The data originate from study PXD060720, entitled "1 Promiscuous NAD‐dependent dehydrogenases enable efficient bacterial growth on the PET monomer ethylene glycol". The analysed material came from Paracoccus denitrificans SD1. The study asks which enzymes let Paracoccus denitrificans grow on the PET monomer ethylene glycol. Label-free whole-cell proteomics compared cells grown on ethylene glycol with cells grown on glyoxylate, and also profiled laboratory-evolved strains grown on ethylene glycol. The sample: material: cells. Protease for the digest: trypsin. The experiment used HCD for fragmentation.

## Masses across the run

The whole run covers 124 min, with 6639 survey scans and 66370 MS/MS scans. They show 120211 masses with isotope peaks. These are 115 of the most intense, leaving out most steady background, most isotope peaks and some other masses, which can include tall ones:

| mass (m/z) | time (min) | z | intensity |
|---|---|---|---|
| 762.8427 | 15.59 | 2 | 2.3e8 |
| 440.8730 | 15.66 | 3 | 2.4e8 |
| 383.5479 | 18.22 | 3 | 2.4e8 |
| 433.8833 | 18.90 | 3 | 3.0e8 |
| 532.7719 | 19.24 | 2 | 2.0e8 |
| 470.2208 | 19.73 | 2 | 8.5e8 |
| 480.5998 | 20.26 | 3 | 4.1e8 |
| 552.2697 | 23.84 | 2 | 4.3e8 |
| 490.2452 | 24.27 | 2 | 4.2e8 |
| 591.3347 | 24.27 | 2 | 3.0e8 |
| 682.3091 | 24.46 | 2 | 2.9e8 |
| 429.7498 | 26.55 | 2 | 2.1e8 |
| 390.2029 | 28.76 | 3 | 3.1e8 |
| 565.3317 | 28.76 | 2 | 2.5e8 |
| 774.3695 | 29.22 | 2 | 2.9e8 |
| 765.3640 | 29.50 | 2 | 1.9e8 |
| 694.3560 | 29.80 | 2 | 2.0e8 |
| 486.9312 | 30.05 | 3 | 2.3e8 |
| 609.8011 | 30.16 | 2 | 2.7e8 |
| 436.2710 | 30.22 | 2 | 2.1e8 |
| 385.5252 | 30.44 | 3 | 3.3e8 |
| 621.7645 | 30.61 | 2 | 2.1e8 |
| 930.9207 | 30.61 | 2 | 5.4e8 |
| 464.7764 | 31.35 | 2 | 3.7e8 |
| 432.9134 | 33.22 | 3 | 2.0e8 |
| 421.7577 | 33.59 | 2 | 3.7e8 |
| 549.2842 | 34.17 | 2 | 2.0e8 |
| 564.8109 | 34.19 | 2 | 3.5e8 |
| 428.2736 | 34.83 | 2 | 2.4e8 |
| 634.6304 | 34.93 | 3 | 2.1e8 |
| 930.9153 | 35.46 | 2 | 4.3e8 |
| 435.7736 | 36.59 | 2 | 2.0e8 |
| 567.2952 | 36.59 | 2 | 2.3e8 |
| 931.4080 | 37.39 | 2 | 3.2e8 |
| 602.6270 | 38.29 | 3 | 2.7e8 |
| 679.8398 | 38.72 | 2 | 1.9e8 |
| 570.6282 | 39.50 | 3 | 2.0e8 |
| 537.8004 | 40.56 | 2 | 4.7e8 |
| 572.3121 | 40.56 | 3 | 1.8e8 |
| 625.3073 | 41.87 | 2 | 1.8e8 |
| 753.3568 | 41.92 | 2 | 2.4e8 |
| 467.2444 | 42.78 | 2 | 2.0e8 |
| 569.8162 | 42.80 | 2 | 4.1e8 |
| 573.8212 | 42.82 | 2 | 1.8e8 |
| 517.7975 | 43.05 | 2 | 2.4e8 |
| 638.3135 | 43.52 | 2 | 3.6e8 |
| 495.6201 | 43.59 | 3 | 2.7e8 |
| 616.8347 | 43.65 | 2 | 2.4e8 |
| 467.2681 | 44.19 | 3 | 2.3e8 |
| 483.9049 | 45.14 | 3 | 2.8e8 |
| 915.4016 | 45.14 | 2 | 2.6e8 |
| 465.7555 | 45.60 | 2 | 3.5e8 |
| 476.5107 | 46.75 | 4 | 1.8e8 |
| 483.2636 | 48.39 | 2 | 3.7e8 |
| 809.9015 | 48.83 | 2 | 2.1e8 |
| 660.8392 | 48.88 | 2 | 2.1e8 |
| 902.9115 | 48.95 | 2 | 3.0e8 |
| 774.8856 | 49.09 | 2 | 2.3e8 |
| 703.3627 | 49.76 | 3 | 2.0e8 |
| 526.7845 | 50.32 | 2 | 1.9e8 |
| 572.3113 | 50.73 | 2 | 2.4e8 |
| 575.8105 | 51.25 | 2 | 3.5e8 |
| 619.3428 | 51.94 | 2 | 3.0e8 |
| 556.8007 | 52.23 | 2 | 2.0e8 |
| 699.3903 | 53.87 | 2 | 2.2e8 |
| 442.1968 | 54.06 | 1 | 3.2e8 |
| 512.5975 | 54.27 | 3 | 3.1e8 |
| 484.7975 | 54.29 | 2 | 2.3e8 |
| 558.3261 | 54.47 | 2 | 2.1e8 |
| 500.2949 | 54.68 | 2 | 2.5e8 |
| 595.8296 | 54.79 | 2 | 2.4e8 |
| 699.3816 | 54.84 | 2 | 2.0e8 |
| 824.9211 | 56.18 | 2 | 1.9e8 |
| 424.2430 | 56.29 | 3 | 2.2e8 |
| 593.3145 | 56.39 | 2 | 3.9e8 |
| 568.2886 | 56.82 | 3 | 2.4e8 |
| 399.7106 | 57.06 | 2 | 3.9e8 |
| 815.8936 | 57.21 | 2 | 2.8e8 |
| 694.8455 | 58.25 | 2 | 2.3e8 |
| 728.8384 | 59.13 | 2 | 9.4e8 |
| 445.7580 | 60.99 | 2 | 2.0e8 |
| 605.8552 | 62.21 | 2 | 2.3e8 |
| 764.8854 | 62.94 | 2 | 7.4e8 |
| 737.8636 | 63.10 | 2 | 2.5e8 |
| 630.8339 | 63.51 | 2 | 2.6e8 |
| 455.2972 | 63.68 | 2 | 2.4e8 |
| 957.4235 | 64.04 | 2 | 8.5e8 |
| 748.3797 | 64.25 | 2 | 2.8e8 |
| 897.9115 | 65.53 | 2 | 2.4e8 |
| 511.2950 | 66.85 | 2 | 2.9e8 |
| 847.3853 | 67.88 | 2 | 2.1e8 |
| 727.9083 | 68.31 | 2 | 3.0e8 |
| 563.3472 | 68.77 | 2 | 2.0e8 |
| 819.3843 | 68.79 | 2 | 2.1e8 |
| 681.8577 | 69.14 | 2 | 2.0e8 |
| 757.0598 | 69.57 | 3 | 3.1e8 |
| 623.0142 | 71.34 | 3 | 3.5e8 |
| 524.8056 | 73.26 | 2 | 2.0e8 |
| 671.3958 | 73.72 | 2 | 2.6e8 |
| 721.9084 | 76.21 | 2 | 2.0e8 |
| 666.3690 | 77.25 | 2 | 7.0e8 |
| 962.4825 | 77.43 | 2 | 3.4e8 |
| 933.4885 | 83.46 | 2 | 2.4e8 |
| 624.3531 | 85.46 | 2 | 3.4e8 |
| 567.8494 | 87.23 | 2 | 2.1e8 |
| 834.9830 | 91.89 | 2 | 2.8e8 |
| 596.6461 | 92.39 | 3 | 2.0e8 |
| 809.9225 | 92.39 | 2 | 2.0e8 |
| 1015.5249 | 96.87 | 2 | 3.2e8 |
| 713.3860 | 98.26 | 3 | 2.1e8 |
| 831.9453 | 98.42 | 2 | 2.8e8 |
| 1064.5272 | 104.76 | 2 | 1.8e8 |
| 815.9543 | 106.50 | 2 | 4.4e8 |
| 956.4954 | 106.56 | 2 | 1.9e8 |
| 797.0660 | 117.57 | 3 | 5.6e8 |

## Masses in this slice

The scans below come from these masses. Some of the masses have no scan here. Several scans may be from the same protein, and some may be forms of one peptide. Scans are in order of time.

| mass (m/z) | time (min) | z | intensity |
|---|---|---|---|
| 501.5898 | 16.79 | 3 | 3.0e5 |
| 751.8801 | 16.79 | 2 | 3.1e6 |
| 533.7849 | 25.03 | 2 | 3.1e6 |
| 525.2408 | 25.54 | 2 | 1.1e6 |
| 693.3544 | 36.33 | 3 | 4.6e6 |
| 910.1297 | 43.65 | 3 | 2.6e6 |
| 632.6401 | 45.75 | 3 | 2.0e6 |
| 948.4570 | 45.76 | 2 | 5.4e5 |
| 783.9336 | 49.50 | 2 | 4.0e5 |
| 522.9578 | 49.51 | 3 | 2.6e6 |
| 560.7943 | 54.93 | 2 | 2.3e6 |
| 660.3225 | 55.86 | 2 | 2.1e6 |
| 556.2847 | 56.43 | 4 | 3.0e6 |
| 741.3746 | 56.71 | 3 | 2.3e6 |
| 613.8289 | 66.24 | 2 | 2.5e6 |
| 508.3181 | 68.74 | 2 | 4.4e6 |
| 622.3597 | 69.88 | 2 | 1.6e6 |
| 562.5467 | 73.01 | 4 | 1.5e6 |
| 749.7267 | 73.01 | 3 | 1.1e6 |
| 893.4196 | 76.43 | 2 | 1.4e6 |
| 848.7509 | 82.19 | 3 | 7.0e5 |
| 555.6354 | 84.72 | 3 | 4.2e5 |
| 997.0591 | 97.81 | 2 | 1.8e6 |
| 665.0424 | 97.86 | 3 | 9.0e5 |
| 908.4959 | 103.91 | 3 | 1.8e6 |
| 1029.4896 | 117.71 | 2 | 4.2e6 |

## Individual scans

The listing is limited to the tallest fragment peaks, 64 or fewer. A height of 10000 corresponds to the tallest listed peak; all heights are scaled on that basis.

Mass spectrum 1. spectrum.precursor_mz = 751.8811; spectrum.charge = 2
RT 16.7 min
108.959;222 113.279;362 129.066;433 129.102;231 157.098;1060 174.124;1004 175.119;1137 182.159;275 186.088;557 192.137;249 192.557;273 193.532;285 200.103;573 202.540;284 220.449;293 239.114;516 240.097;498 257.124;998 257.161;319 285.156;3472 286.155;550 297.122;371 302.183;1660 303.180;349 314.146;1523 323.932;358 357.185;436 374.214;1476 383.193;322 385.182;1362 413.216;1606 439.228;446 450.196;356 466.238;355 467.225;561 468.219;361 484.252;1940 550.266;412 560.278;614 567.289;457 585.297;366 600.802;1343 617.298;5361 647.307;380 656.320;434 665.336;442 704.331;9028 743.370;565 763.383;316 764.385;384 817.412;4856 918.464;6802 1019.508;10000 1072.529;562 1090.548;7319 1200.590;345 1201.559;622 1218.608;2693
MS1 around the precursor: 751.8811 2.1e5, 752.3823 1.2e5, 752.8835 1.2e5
ID: VGQQATTLSGGEAQR, confident
From: UvrABC system protein A (uvrA, A1B4A0)
Assigned peaks: a2 129.10, b2 157.10, y1 175.12, int. GQ 186.09, int. QA 200.10, int. QQ 257.12, a3 257.16, b3 285.16, y2 303.18, int. GQQ 314.15, y3-NH3 357.19, y3 374.21, int. GQQA 385.18, b4 413.22, b5-H2O 466.24, b5-NH3 467.23, b5 484.25, y5 560.28, b6-H2O 567.29, b6 585.30, y12-H2O^2 600.80, y6 617.30, y7 704.33, prec-NH3^2 743.37, y8 817.41, y9 918.46, y10 1019.51, y11-H2O 1072.53, y11 1090.55, b13 1200.59, y12 1218.61

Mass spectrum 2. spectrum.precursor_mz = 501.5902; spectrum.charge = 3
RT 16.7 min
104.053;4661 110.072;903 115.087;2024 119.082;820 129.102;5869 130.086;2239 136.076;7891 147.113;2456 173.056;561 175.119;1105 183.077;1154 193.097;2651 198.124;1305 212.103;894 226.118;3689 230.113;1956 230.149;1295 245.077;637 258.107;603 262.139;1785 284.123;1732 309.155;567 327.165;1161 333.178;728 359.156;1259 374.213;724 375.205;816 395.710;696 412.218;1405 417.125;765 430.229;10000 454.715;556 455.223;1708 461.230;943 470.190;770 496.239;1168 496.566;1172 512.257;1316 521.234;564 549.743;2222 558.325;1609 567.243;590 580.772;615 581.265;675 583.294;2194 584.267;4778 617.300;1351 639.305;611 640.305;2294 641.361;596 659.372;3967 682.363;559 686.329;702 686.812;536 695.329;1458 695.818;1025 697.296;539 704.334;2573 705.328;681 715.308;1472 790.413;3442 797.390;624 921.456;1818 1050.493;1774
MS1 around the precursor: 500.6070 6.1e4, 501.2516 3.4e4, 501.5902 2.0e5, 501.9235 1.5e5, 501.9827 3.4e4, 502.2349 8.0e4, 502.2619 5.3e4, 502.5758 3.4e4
The same neutral mass as scan 1, at another charge and at about the same time. Recurring here: scan 1's y1, y3, y6 and y7.
ID: VGQQATTLSGGEAQR, fairly confident
From: UvrABC system protein A (uvrA, A1B4A0)
Assigned peaks: a2 129.10, y1 175.12, y6^2 309.16, y3 374.21, y6 617.30, y7-H2O 686.33, y7 704.33

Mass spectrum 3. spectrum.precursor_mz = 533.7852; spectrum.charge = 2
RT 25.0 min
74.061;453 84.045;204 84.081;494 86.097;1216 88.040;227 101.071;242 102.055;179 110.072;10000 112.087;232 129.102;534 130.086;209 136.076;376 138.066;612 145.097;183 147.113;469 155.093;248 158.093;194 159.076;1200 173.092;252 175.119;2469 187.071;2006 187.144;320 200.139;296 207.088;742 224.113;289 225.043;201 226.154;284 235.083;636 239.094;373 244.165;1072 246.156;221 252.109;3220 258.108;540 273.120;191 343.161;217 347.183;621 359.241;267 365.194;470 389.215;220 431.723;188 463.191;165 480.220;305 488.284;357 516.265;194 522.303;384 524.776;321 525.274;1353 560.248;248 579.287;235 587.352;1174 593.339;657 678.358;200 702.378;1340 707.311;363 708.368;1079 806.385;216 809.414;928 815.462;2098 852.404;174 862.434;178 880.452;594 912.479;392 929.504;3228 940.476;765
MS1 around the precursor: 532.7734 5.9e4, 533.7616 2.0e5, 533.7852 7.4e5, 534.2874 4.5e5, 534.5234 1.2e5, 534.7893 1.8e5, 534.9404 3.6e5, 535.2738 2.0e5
ID: HNIDVVVDR, confident
From: UvrABC system protein A (uvrA, A1B4A0)
Assigned peaks: L/I immonium 86.10, D immonium 88.04, H immonium 110.07, R-NH3 immonium 112.09, y1-NH3 158.09, y1 175.12, a2 224.11, b2-NH3 235.08, b2 252.11, y2-NH3 273.12, int. NID 343.16, b3-H2O 347.18, b3 365.19, y3 389.22, b4-NH3 463.19, b4 480.22, y4 488.28, prec-H2O^2 524.78, prec-NH3^2 525.27, b5 579.29, y5 587.35, b6 678.36, y6 702.38, y7 815.46, y8-NH3 912.48, y8 929.50
Probable second peptide in the scan: DAATDAYIAR (2+, m/z 533.76): b2 187.07, y2 246.16, b3 258.11, y3 359.24, y4 522.30, y5 593.34, y6 708.37, y7 809.41, y8 880.45

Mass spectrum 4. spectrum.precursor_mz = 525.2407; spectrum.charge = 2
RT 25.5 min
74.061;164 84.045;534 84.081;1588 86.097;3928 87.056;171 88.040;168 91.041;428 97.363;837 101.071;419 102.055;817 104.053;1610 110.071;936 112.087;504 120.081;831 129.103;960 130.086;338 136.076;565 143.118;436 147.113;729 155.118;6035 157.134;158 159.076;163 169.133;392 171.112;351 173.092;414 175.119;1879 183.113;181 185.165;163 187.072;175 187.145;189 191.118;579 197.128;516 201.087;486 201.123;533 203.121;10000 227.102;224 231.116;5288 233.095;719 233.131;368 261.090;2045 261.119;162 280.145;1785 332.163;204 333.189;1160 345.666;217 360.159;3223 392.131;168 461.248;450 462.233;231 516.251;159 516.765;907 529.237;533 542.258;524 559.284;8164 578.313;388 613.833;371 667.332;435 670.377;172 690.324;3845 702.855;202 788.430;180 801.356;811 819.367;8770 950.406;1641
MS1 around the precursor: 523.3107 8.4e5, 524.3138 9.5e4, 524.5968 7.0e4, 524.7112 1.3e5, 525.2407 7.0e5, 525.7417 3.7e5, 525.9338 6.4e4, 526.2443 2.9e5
ID: VMEMPEGTR, confident
From: UvrABC system protein A (uvrA, A1B4A0)
Assigned peaks: T immonium 74.06, E-H2O immonium 84.05, E immonium 102.06, M immonium 104.05, R-NH3 immonium 112.09, int. GT 159.08, y1 175.12, int. EG 187.07, a2 203.12, int. PE 227.10, b2 231.12, int. ME-CO 233.10, int. ME 261.09, y5^2 280.15, a3 332.16, y3 333.19, y6^2 345.67, b3 360.16, int. MEM 392.13, y4 462.23, y5-NH3 542.26, y5 559.28, y6 690.32, y7-H2O 801.36, y7 819.37, y8 950.41

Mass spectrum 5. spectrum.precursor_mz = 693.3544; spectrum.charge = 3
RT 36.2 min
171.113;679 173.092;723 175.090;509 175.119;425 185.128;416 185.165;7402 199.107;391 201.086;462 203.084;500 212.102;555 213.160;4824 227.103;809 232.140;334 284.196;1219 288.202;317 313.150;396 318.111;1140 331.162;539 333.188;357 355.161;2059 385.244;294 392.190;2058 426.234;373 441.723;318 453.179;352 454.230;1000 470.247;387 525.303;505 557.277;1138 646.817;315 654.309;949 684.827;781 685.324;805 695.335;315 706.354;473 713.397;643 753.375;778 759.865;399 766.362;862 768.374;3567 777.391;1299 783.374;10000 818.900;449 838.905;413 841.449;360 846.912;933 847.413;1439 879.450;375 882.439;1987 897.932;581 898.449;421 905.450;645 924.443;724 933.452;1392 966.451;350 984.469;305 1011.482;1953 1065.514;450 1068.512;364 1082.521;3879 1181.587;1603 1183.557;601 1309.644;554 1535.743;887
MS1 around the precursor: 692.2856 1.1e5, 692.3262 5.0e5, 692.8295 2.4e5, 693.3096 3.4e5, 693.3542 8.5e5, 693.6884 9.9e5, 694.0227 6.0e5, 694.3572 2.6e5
ID: IVATGTPEQVAEVPESHTGR, confident
From: UvrABC system protein A (uvrA, A1B4A0)
Assigned peaks: int. VA 171.11, int. AT 173.09, y1 175.12, a2 185.17, int. TP 199.11, int. AE 201.09, b2 213.16, int. PE 227.10, y2 232.14, b3 284.20, int. ATGT 331.16, y3 333.19, int. PEQ 355.16, b4 385.24, y7^2 392.19, y8^2 441.72, int. PEQV 454.23, y4 470.25, b6-H2O 525.30, y5 557.28, y12-NH3^2 646.82, int. PEQVAE 654.31, y14-NH3^2 759.87, y14^2 768.37, y7 783.37, y15^2 818.90, y16^2 847.41, b9-H2O 879.45, y8 882.44, y17^2 897.93, y18-H2O^2 924.44, y18^2 933.45, y9 1011.48, y10 1082.52, y11 1181.59, y12 1309.64, y14 1535.74

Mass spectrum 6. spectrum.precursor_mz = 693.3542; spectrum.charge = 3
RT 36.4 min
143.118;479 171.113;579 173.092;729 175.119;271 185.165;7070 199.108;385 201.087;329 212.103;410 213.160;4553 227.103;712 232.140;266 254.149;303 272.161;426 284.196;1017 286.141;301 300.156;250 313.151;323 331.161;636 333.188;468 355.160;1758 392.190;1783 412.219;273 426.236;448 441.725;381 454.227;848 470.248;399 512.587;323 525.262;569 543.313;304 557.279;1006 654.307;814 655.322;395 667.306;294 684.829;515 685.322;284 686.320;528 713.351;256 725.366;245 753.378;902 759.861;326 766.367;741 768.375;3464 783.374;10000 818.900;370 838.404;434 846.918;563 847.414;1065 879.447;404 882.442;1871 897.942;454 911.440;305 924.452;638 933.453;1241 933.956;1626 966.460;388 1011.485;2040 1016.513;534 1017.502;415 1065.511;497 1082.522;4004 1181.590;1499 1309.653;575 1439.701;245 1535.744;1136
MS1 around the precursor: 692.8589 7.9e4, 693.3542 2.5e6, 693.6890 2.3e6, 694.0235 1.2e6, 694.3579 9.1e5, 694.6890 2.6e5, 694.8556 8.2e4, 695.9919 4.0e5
The same precursor as scan 5 and at about the same time. The peaks in common include scan 5's y11, y12, y14, y14^2, y15^2, y16^2, y17^2 and y18^2.
ID: IVATGTPEQVAEVPESHTGR, confident
From: UvrABC system protein A (uvrA, A1B4A0)
Assigned peaks: int. VA-CO 143.12, int. VA 171.11, int. AT 173.09, y1 175.12, a2 185.17, int. TP 199.11, int. AE 201.09, b2 213.16, int. PE 227.10, y2 232.14, int. VAT-H2O 254.15, int. VAT 272.16, b3 284.20, int. VAE 300.16, int. ATGT 331.16, y3 333.19, int. PEQ 355.16, y7^2 392.19, y8^2 441.73, int. PEQV 454.23, y4 470.25, b6 543.31, y5 557.28, int. PEQVAE 654.31, y12^2 655.32, y6 686.32, y14-NH3^2 759.86, y14^2 768.38, y7 783.37, y15^2 818.90, y16-H2O^2 838.40, y16^2 847.41, y8 882.44, y17^2 897.94, y18-H2O^2 924.45, y18^2 933.45, y18^2 M+1 933.96, y9 1011.49, y10 1082.52, y11 1181.59, y12 1309.65, y14 1535.74

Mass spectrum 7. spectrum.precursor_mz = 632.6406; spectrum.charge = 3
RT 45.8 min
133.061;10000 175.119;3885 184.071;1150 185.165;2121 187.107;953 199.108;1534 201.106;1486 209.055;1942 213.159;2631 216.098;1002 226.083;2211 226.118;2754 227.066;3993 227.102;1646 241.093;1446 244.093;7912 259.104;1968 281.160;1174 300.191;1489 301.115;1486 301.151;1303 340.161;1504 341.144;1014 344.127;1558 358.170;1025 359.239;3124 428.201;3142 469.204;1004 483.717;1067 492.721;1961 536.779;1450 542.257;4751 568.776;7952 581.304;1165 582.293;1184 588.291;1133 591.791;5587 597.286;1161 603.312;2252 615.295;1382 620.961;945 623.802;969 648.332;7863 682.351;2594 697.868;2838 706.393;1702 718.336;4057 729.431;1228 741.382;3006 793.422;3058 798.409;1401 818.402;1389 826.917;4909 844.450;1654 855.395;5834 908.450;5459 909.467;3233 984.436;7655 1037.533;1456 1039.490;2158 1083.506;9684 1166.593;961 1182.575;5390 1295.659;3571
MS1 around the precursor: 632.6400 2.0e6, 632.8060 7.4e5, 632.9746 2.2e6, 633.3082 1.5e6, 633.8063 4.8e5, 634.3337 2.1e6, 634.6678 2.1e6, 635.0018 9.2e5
ID: DQGNSVLVVEHDEDAIR, confident
From: UvrABC system protein A (uvrA, A1B4A0)
Assigned peaks: y1 175.12, int. VL-CO 185.17, int. SV 187.11, int. VL 213.16, a2 216.10, b2-H2O 226.08, b2-NH3 227.07, int. GNS-H2O 241.09, b2 244.09, int. GNS 259.10, int. SVL 300.19, b3 301.12, int. NSV 301.15, int. GNSV 358.17, y3 359.24, y7^2 428.20, y8-H2O^2 483.72, y8^2 492.72, y9^2 542.26, y10^2 591.79, y5 603.31, y11^2 648.33, y12^2 697.87, y6 718.34, y13^2 741.38, y14^2 798.41, y15-NH3^2 818.40, y15^2 826.92, y7 855.40, y8 984.44, y9 1083.51, y10 1182.58, y11 1295.66

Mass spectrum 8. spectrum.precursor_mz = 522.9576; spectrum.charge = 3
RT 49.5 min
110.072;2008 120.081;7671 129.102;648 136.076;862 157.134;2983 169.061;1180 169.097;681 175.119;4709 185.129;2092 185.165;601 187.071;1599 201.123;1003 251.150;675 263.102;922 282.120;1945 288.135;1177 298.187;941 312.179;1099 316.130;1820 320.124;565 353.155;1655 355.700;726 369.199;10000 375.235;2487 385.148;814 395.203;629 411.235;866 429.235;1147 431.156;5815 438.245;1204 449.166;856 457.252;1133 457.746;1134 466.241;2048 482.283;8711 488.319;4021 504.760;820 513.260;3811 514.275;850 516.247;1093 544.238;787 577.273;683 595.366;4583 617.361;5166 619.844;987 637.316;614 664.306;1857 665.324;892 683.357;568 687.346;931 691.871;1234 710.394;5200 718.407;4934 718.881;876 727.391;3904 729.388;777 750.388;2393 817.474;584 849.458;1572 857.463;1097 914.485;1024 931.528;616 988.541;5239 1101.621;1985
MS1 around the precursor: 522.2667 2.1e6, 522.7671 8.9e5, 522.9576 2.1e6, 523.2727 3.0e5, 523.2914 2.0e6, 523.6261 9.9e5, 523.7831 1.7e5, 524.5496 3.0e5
ID: IAGSHIGNVTELSIR, confident
From: UvrABC system protein A (uvrA, A1B4A0)
Assigned peaks: H immonium 110.07, a2 157.13, y1 175.12, b2 185.13, int. VT 201.12, int. HI 251.15, int. GSH 282.12, int. AGSH 353.16, y3 375.24, int. GSHI 395.20, a5 438.25, y8-NH3^2 457.75, b5 466.24, y4 488.32, y5 617.36, y11^2 619.84, y13-NH3^2 683.36, y13^2 691.87, y6 718.41, y14-NH3^2 718.88, y14^2 727.39, b8 750.39, y7 817.47, b9 849.46, y8 931.53, y9 988.54, y10 1101.62
Probable second peptide in the scan: EGFDLLGHR (2+, m/z 522.27): b2 187.07, y2 312.18, y3 369.20, b4 449.17, y4 482.28, y5 595.37, y6 710.39, y7 857.46, y8 914.49

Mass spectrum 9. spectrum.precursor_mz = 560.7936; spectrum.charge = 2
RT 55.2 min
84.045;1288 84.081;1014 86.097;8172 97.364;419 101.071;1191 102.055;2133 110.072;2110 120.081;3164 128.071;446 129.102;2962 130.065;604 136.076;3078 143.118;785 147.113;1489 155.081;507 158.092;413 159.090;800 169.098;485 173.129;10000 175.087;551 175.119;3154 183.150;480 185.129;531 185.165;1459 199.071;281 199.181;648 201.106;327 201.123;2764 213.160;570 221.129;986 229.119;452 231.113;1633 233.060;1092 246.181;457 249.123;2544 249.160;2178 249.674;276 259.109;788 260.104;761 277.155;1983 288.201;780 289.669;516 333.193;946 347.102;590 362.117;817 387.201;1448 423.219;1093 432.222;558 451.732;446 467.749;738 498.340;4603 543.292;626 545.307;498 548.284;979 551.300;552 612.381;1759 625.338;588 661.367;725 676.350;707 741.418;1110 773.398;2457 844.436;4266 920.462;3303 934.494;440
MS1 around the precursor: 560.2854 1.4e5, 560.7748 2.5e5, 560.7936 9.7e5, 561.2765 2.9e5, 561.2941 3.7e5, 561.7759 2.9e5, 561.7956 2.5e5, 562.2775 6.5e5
ID: YLAPMLDAAR, confident
From: UvrABC system protein A (uvrA, A1B4A0)
Assigned peaks: L/I immonium 86.10, Y immonium 136.08, y1-NH3 158.09, y1 175.12, a2 249.16, b2 277.16, y7^2 387.20, y4 432.22, y5 545.31, y6 676.35, y7 773.40, y8 844.44

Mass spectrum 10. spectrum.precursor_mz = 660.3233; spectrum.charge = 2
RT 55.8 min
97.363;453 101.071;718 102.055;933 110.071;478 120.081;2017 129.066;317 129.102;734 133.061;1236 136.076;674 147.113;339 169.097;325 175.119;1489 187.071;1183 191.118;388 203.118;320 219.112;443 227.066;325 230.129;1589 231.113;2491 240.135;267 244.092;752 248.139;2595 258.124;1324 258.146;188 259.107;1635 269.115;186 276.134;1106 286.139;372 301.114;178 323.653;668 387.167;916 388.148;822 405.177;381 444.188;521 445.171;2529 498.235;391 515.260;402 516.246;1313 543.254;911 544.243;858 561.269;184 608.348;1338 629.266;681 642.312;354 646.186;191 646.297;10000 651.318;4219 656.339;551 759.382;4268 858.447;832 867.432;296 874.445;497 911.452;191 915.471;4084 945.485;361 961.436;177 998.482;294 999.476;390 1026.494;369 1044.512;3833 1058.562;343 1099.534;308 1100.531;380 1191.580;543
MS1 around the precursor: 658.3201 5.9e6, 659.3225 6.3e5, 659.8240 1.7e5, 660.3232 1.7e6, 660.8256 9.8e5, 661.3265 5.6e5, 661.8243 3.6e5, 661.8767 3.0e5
ID: QFEGVIPNMER, confident
From: UvrABC system protein A (uvrA, A1B4A0)
Assigned peaks: a1 101.07, E immonium 102.06, F immonium 120.08, y1 175.12, int. EG 187.07, a2 248.14, b2-H2O 258.12, b2-NH3 259.11, b2 276.13, int. EGV 286.14, y5^2 323.65, b3-H2O 387.17, b3-NH3 388.15, b3 405.18, b4-H2O 444.19, b4-NH3 445.17, b5-H2O 543.25, b5-NH3 544.24, b5 561.27, y5-NH3 629.27, y5 646.30, prec-H2O^2 651.32, b6-H2O 656.34, y6 759.38, y7 858.45, b8-H2O 867.43, y8 915.47, b9-H2O 998.48, y9-H2O 1026.49, y9 1044.51, y10 1191.58

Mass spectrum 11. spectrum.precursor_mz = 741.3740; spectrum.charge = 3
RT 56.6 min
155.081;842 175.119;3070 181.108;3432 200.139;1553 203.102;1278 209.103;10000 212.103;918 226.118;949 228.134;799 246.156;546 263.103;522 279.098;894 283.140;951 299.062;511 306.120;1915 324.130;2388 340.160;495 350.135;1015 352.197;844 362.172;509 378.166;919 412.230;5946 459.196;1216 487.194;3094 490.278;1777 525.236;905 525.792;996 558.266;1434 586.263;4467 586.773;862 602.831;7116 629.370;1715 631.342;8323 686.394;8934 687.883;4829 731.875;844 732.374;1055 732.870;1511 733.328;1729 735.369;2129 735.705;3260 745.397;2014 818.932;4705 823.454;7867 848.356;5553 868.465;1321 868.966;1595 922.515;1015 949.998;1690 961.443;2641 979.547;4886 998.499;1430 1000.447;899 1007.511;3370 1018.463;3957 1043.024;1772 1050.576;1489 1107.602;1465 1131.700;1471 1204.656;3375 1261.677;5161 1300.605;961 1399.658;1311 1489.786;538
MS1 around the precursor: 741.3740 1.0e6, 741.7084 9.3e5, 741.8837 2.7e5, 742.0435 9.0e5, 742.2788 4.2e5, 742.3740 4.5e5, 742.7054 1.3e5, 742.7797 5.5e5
ID: HADYVFDIGPGAGVHGGQVVAR, confident
From: UvrABC system protein A (uvrA, A1B4A0)
Assigned peaks: int. GP 155.08, y1 175.12, a2 181.11, int. QV-CO 200.14, b2 209.10, int. GPG 212.10, int. PGA 226.12, int. QV 228.13, y2 246.16, int. FD 263.10, int. DY 279.10, int. GPGA 283.14, b3-H2O 306.12, b3 324.13, int. ADY 350.14, int. VFD 362.17, int. DYV 378.17, y8^2 412.23, a4 459.20, b4 487.19, y10^2 490.28, int. DYVF 525.24, y11^2 525.79, b10^2 558.27, b5 586.26, b11^2 586.77, y13^2 602.83, y6 629.37, y14^2 631.34, y7 686.39, y15^2 687.88, b6 733.33, prec-H2O^3 735.37, prec-NH3^3 735.71, y16^2 745.40, y17^2 818.93, y8 823.45, b7 848.36, y18^2 868.47, y18^2 M+1 868.97, y9 922.52, y19^2 950.00, b8 961.44, y10 979.55, y20-H2O^2 998.50, b9-H2O 1000.45, y20^2 1007.51, b9 1018.46, y21^2 1043.02, y11 1050.58, y12 1107.60, y13 1204.66, y14 1261.68, b13 1300.61, b14 1399.66, y16 1489.79

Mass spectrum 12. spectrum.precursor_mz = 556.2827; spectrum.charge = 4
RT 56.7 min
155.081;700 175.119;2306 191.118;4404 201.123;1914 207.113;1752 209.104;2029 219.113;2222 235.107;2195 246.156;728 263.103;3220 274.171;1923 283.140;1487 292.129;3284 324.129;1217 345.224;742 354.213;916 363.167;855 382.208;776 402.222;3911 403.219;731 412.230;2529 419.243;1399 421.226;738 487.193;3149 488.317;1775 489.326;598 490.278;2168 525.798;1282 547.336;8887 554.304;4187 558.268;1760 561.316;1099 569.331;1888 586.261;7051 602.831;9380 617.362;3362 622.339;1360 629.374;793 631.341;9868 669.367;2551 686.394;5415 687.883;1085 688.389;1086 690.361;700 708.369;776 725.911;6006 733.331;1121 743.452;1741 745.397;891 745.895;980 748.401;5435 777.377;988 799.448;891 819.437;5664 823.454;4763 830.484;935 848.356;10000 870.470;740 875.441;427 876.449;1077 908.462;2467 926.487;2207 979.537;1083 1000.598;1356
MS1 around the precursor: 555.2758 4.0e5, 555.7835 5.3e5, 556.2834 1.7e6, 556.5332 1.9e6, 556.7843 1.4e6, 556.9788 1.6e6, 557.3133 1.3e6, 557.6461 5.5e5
Same neutral mass as scan 11, at another charge and at about the same time. Recurring here: scan 11's y8^2, y10, y10^2, y11^2, y13^2, y14^2, y15^2 and y16^2.
ID: HADYVFDIGPGAGVHGGQVVAR, confident
From: UvrABC system protein A (uvrA, A1B4A0)
Assigned peaks: int. GP 155.08, y1 175.12, b2 209.10, int. FD-CO 235.11, y2 246.16, int. FD 263.10, int. GPGA 283.14, b3 324.13, y3 345.22, int. PGAGV 382.21, y13^3 402.22, y8^2 412.23, y14^3 421.23, b4 487.19, y10^2 490.28, y11^2 525.80, y12^2 554.30, a5 558.27, b5 586.26, y13^2 602.83, y6 629.37, y14^2 631.34, y7-NH3 669.37, y7 686.39, y15^2 687.88, y15^2 M+1 688.39, b6 733.33, y16^2 745.40, y16^2 M+1 745.90, y8 823.45, b7 848.36, y10 979.54
Probable second peptide in the scan: AGYAMESLIR (2+, m/z 555.78): b3 292.13, b4 363.17, y4 488.32, y5 617.36, y6 748.40, y7 819.44

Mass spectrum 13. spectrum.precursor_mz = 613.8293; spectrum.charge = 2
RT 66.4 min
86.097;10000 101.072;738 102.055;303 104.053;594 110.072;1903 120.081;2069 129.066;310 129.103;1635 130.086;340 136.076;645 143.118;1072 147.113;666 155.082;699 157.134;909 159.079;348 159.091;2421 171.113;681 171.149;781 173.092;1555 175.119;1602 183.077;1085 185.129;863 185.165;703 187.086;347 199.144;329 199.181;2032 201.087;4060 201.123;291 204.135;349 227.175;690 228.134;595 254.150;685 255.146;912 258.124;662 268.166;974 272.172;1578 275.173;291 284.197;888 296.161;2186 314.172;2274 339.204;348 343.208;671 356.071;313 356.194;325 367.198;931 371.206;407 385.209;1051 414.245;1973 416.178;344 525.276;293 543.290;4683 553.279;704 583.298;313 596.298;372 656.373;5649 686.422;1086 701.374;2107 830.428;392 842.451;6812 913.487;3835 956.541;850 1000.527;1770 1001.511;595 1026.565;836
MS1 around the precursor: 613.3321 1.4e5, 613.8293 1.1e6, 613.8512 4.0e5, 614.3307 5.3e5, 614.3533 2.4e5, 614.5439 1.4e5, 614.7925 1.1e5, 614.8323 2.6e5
ID: EALAWIEAAPR, confident
From: UvrABC system protein A (uvrA, A1B4A0)
Assigned peaks: L/I immonium 86.10, a1 102.06, int. AL-CO 157.13, W immonium 159.09, a2 173.09, y1 175.12, b2-H2O 183.08, int. AL 185.13, b2 201.09, y2-NH3 255.15, int. AW 258.12, y2 272.17, b3-H2O 296.16, b3 314.17, y3 343.21, b4-H2O 367.20, int. LAW 371.21, b4 385.21, y4 414.25, y5-H2O 525.28, y5 543.29, b5-H2O 553.28, y6 656.37, y7 842.45, y8 913.49, y9 1026.57

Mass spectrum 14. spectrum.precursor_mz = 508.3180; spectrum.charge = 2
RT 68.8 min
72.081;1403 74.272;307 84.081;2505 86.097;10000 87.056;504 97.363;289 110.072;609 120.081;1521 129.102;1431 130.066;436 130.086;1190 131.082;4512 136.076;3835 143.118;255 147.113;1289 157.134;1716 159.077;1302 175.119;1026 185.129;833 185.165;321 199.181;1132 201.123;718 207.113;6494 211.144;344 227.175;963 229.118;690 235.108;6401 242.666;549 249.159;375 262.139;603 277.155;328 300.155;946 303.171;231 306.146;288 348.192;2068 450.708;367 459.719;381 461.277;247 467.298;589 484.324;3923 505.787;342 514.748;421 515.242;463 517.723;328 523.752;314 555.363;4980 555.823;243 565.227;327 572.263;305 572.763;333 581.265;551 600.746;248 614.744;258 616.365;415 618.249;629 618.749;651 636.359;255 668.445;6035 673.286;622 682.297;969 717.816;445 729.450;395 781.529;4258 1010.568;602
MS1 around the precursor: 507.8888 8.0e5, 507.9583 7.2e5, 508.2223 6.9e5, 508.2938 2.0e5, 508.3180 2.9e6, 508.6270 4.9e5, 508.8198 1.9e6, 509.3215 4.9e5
ID: AYLLAPIVR, confident
From: UvrABC system protein A (uvrA, A1B4A0)
Assigned peaks: V immonium 72.08, L/I immonium 86.10, Y immonium 136.08, y1 175.12, int. LL-CO 199.18, a2 207.11, int. PI 211.14, int. LL 227.18, b2 235.11, y4^2 242.67, int. YL-CO 249.16, int. YL 277.16, b3 348.19, b4 461.28, y4-NH3 467.30, y4 484.32, y5 555.36, y6 668.45, y7 781.53
Probable second peptide in the scan: LADLVSGHLGIALDK (3+, m/z 507.96): y1 147.11, b2 185.13, y2 262.14, b3 300.16, y6 616.37, y7 729.45, y10 1010.57

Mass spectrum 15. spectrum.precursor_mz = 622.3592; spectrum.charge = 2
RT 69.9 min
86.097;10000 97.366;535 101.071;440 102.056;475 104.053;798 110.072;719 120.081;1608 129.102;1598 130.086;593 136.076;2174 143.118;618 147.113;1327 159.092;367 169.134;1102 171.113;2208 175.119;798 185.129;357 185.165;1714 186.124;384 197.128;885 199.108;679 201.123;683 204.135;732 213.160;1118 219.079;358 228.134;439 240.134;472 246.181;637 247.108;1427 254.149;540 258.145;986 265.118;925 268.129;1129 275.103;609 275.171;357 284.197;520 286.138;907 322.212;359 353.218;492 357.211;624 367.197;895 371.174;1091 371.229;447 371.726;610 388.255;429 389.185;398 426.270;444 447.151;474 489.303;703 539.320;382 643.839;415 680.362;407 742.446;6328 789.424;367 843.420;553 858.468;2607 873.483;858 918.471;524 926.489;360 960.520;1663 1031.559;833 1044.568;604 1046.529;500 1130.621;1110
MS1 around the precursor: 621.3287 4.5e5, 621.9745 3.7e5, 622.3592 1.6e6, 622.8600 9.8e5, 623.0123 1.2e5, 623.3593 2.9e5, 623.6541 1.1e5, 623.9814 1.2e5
ID: IGLSMPGVTLAGK, confident
From: Rhamnosyl transferase (Pden_0752, A1B020)
Assigned peaks: L/I immonium 86.10, M immonium 104.05, y1-H2O 129.10, y1-NH3 130.09, a2 143.12, y1 147.11, b2 171.11, int. LA 185.13, y2-H2O 186.12, int. LS 201.12, y2 204.14, int. SM 219.08, int. PGV 254.15, y3-NH3 258.15, y3 275.17, b3 284.20, b4-H2O 353.22, b4 371.23, y8^2 371.73, y4 388.26, int. GLSM 389.19, y5 489.30, int. PGVTLA 539.32, y8 742.45, y9 873.48, y10 960.52, y12 1130.62

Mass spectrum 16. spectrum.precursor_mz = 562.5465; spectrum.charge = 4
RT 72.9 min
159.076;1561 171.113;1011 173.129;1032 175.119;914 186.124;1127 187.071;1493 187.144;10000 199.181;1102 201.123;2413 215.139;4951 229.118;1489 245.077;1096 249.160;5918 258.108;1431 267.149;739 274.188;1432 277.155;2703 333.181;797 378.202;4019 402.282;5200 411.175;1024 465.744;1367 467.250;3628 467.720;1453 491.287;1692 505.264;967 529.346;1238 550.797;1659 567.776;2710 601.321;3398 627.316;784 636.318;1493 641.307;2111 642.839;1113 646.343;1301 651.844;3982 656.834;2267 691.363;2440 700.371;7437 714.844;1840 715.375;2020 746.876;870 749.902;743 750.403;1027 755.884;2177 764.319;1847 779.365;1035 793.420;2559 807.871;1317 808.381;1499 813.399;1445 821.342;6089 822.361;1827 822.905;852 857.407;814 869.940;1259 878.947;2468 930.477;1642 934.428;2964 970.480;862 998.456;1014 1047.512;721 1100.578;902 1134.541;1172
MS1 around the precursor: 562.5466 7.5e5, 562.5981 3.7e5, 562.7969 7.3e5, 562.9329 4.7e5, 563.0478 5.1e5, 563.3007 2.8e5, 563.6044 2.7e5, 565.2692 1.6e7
ID: TLYILDEPTTGLHFEDVRK, confident
From: UvrABC system protein A (uvrA, A1B4A0)
Assigned peaks: int. TG 159.08, int. GL 171.11, a2 187.14, int. LD-CO 201.12, b2 215.14, int. LD 229.12, int. DE 245.08, int. LY-CO 249.16, int. LY 277.16, b3 378.20, y3 402.28, y7^2 465.74, y12^3 467.25, b4 491.29, int. YILD 505.26, y9^2 550.80, y10^2 601.32, y11-H2O^2 642.84, y11^2 651.84, y12-H2O^2 691.36, y12^2 700.37, y13-H2O^2 755.88, y6 793.42, y14-H2O^2 813.40, y15-H2O^2 869.94, y15^2 878.95, y7 930.48, y9 1100.58

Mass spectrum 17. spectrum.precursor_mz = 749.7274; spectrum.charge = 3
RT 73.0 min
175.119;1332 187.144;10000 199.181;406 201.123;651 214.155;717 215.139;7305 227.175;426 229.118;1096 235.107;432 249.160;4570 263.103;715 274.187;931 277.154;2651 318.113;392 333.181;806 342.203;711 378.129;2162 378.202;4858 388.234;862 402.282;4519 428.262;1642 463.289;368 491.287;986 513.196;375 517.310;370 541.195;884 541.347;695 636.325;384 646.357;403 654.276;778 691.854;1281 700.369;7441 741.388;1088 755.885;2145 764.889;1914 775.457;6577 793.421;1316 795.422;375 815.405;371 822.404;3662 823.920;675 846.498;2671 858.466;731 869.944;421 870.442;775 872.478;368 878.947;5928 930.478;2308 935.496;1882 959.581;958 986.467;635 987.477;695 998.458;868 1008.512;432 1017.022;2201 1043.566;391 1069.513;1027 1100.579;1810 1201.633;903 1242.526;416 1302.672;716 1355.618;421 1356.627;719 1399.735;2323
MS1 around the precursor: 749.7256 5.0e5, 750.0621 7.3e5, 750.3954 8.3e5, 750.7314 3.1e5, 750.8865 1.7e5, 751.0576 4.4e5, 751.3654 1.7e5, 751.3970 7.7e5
Same neutral mass as scan 16, at another charge and at about the same time. Shared peaks include scan 16's b3, b4, y3, y6, y7, y9, y12^2 and y15^2.
ID: TLYILDEPTTGLHFEDVRK, confident
From: UvrABC system protein A (uvrA, A1B4A0)
Assigned peaks: a2 187.14, int. IL-CO 199.18, int. LD-CO 201.12, b2 215.14, int. IL 227.18, int. LD 229.12, int. LY-CO 249.16, int. LY 277.15, int. ILD 342.20, b3 378.20, y3 402.28, a4 463.29, b4 491.29, y4 517.31, y5 646.36, y12-NH3^2 691.85, y12^2 700.37, y13-H2O^2 755.89, y13^2 764.89, y6 793.42, y14^2 822.40, y15-H2O^2 869.94, y15-NH3^2 870.44, y15^2 878.95, y7 930.48, y16^2 935.50, y17-NH3^2 1008.51, y17^2 1017.02, y8 1043.57, y9 1100.58, y10 1201.63, y11 1302.67, y12 1399.74

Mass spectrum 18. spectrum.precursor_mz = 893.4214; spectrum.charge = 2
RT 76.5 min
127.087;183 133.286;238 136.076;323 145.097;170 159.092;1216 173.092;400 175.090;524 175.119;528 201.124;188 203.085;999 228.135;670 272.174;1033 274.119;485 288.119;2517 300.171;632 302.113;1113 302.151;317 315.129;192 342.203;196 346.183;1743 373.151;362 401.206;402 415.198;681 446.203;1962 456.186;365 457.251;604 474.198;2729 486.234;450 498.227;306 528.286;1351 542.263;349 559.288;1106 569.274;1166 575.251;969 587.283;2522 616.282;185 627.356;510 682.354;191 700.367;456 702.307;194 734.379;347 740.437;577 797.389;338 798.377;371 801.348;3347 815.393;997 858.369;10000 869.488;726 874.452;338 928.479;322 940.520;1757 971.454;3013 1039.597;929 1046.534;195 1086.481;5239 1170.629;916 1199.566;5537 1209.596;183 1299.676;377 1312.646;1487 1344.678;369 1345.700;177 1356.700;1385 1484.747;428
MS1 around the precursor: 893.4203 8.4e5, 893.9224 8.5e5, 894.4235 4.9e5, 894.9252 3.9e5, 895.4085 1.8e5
ID: TADWIIDIGPEGGDGGGR, confident
From: UvrABC system protein A (uvrA, A1B4A0)
Assigned peaks: a2 145.10, W immonium 159.09, b2 173.09, y1 175.12, int. WI-CO 272.17, int. DW-CO 274.12, b3 288.12, int. WI 300.17, int. DW 302.11, int. IID 342.20, y4 346.18, int. ADW 373.15, int. DWI 415.20, a4 446.20, b4-H2O 456.19, b4 474.20, y11^2 486.23, a5 559.29, b5-H2O 569.27, y7 575.25, b5 587.28, b6-H2O 682.35, b6 700.37, b7-H2O 797.39, y16-H2O^2 798.38, y9 801.35, b7 815.39, y10 858.37, b8 928.48, y11 971.45, y12 1086.48, y13 1199.57, y14 1312.65

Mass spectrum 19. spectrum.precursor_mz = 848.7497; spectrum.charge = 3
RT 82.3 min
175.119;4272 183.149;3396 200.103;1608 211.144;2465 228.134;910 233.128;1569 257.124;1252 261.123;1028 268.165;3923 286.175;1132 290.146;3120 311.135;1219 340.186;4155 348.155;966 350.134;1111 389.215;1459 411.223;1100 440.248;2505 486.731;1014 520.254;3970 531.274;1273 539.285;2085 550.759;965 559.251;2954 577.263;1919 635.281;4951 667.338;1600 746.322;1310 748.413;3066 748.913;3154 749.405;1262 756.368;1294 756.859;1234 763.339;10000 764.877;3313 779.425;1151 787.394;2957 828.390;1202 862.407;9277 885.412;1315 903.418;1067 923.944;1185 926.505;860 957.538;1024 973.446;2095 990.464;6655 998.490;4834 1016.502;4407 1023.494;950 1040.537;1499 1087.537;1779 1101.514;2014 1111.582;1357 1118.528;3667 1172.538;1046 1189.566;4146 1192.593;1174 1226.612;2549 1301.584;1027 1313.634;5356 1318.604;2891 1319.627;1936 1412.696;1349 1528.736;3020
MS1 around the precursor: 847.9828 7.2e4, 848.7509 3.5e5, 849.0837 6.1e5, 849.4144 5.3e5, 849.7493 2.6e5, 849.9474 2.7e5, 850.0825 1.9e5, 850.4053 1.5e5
ID: AGTPYSPATGLPIEAQQVQDMVDR, confident
From: UvrABC system protein A (uvrA, A1B4A0)
Assigned peaks: y1 175.12, int. LP-CO 183.15, int. AQ 200.10, int. LP 211.14, int. QV 228.13, int. PY-CO 233.13, int. QQ 257.12, int. PY 261.12, int. GLP 268.17, y2 290.15, int. PIE 340.19, int. PYS 348.16, y3 389.22, int. PIEA 411.22, int. PATGL 440.25, y8-H2O^2 486.73, y4 520.25, int. PIEAQ 539.29, y9-H2O^2 550.76, b6-H2O 559.25, b6 577.26, y5 635.28, int. PIEAQQ 667.34, y13-NH3^2 756.37, y6 763.34, y13^2 764.88, b9-H2O 828.39, y7 862.41, b10-H2O 885.41, b10 903.42, y8-NH3 973.45, y8 990.46, b11-H2O 998.49, b11 1016.50, y9 1118.53, y10-NH3 1172.54, y10 1189.57, y11-NH3 1301.58, y11 1318.60, y13 1528.74

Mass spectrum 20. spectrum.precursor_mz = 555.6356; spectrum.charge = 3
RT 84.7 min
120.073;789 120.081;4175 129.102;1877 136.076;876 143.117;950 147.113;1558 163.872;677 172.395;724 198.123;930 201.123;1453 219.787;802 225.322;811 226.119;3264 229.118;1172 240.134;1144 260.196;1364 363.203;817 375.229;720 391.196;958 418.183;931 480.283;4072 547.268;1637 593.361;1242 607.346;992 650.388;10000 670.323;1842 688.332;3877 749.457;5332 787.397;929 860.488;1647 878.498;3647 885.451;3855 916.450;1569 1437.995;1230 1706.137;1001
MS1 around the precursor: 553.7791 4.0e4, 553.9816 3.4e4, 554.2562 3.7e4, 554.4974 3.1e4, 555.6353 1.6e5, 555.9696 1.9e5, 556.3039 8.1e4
ID: EKMDALVEVGLGYIK, confident
From: UvrABC system protein A (uvrA, A1B4A0)
Assigned peaks: y1-H2O 129.10, Y immonium 136.08, y1 147.11, int. VE-CO 201.12, int. VE 229.12, b2-H2O 240.13, y2 260.20, y7^2 375.23, int. GLGY 391.20, y4 480.28, y5 593.36, y6 650.39, b6-H2O 670.32, b6 688.33, y7 749.46, b7 787.40, y8-H2O 860.49, y8 878.50, b8 916.45

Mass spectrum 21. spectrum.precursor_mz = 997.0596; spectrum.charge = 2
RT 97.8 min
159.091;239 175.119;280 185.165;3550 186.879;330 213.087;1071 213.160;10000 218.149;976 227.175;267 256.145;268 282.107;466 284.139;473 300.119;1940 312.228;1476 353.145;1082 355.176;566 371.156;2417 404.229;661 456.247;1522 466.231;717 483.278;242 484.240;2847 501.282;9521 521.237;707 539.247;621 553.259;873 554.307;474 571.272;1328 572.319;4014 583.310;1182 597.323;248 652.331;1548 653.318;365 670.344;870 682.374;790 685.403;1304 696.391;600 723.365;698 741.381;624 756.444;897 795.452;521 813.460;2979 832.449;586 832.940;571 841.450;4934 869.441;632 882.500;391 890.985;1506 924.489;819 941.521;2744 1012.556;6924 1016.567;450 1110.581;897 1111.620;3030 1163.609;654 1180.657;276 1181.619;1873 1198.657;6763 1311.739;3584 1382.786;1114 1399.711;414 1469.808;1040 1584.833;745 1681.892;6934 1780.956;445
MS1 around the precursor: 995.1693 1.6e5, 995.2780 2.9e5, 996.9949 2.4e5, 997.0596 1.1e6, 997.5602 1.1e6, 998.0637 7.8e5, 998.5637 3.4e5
ID: LVVPDSALSVAQGAIAPWAK, confident
From: UvrABC system protein A (uvrA, A1B4A0)
Assigned peaks: W immonium 159.09, a2 185.17, int. PD 213.09, b2 213.16, y2 218.15, int. PW-CO 256.15, int. PDS-H2O 282.11, int. PW 284.14, int. PDS 300.12, b3 312.23, int. APW 355.18, int. PDSA 371.16, y3 404.23, int. PDSAL 484.24, y4 501.28, int. PDSALS 571.27, y5 572.32, b7 682.37, y6 685.40, y7 756.44, y8 813.46, y17-H2O^2 832.45, y17-NH3^2 832.94, y17^2 841.45, b9 882.50, y18^2 890.99, y9-NH3 924.49, y9 941.52, y10 1012.56, y11 1111.62, b12 1180.66, y12 1198.66, y13 1311.74, y14 1382.79, y15 1469.81, y16 1584.83, y17 1681.89, y18 1780.96

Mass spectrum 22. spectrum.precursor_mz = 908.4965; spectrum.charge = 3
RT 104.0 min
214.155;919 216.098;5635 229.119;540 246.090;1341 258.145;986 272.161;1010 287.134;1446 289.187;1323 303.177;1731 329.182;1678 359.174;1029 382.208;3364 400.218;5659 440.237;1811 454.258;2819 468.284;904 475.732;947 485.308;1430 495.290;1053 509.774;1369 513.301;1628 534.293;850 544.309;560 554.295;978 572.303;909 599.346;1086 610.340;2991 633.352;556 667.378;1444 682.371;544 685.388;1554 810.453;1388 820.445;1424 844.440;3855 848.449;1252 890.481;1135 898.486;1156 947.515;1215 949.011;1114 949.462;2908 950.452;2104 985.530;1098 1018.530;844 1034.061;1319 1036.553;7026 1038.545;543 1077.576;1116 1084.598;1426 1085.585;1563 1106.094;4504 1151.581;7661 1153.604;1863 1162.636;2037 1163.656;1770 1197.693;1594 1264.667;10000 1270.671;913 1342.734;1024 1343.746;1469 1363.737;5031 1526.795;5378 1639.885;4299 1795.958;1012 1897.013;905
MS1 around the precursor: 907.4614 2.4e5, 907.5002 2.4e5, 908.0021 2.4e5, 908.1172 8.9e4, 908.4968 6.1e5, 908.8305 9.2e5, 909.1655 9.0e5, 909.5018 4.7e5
ID: LASQIGSGLTGVLYVLDEPSIGLHQR, confident
From: UvrABC system protein A (uvrA, A1B4A0)
Assigned peaks: int. SQ 216.10, int. LD 229.12, int. IGS 258.15, b3 272.16, int. ASQ 287.13, y2 303.18, int. SQI 329.18, b4-H2O 382.21, b4 400.22, y3 440.24, y8^2 454.26, int. PSIGL 468.28, a5 485.31, b5-H2O 495.29, y9-H2O^2 509.77, b5 513.30, y5 610.34, y12^2 682.37, y7 810.45, y14^2 820.45, y8-NH3 890.48, y16^2 898.49, y17^2 949.01, b11 985.53, y9-H2O 1018.53, y19^2 1034.06, y9 1036.55, y20^2 1077.58, b12 1084.60, y21^2 1106.09, y10 1151.58, y22^2 1162.64, b13 1197.69, y11 1264.67, b14-H2O 1342.73, b14-H2O M+1 1343.75, y12 1363.74, y13 1526.80, y14 1639.89, y16 1795.96, y17 1897.01

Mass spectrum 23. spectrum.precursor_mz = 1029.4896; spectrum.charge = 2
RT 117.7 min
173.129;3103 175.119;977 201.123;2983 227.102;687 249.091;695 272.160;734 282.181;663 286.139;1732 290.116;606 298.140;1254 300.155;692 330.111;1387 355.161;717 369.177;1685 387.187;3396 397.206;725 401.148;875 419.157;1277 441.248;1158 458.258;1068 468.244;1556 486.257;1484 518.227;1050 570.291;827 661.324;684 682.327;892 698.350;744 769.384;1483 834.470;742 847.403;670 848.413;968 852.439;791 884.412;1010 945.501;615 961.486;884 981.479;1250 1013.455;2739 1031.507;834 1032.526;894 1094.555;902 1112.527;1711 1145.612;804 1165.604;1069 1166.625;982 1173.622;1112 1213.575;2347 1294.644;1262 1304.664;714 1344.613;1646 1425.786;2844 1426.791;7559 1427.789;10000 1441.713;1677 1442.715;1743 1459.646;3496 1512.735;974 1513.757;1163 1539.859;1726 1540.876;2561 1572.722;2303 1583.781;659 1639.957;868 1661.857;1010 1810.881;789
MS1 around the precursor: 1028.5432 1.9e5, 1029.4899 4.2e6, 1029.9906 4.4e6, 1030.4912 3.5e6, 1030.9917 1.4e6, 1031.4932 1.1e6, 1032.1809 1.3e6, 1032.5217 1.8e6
ID: SIADVLDMTVEDAQEFFK, confident
From: UvrABC system protein A (uvrA, A1B4A0)
Assigned peaks: a2 173.13, b2 201.12, b3 272.16, int. ADV 286.14, int. IAD 300.16, b4-H2O 369.18, b4 387.19, y3 441.25, a5 458.26, b5-H2O 468.24, b5 486.26, y4 570.29, y5 698.35, y6 769.38, y7 884.41, y8 1013.46, y9 1112.53, y10 1213.58, y11 1344.61, y12 1459.65, y13 1572.72

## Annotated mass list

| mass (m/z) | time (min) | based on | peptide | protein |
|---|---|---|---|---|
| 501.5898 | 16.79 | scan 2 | VGQQATTLSGGEAQR | uvrA |
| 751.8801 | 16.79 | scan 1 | VGQQATTLSGGEAQR | uvrA |
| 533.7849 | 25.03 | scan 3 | HNIDVVVDR | uvrA |
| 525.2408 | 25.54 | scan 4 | VMEMPEGTR | uvrA |
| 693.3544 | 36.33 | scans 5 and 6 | IVATGTPEQVAEVPESHTGR | uvrA |
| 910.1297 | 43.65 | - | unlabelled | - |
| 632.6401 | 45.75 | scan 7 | DQGNSVLVVEHDEDAIR | uvrA |
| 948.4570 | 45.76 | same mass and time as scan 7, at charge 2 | DQGNSVLVVEHDEDAIR | uvrA |
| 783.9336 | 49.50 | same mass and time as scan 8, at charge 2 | IAGSHIGNVTELSIR | uvrA |
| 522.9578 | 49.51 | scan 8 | IAGSHIGNVTELSIR | uvrA |
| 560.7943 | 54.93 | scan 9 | YLAPMLDAAR | uvrA |
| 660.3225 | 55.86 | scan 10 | QFEGVIPNMER | uvrA |
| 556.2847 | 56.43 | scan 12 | HADYVFDIGPGAGVHGGQVVAR | uvrA |
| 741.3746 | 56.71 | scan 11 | HADYVFDIGPGAGVHGGQVVAR | uvrA |
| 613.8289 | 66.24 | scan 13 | EALAWIEAAPR | uvrA |
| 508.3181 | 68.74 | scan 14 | AYLLAPIVR | uvrA |
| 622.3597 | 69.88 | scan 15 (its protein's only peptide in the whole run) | IGLSMPGVTLAGK | Rhamnosyl transferase (A1B020) (rests on one peptide) |
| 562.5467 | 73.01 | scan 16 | TLYILDEPTTGLHFEDVRK | uvrA |
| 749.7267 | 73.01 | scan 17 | TLYILDEPTTGLHFEDVRK | uvrA |
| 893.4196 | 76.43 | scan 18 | TADWIIDIGPEGGDGGGR | uvrA |
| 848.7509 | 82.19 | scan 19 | AGTPYSPATGLPIEAQQVQDMVDR | uvrA |
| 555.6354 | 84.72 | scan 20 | EKMDALVEVGLGYIK | uvrA |
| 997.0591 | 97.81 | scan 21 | LVVPDSALSVAQGAIAPWAK | uvrA |
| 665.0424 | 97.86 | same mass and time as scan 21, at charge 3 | LVVPDSALSVAQGAIAPWAK | uvrA |
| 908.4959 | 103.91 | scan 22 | LASQIGSGLTGVLYVLDEPSIGLHQR | uvrA |
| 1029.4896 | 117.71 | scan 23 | SIADVLDMTVEDAQEFFK | uvrA |

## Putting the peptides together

- Scans 1, 2, 3, 4, 5, 6, 7, 8, 9, 10, 11, 12, 13, 14, 16, 17, 18, 19, 20, 21, 22 and 23: 18 peptides of UvrABC system protein A (uvrA, A1B4A0). These scans cover residues 117-158, 200-208, 303-322, 383-393, 433-458, 509-534, 548-586, 794-811, 818-847, 862-880 and 907-954 of its 959 residues.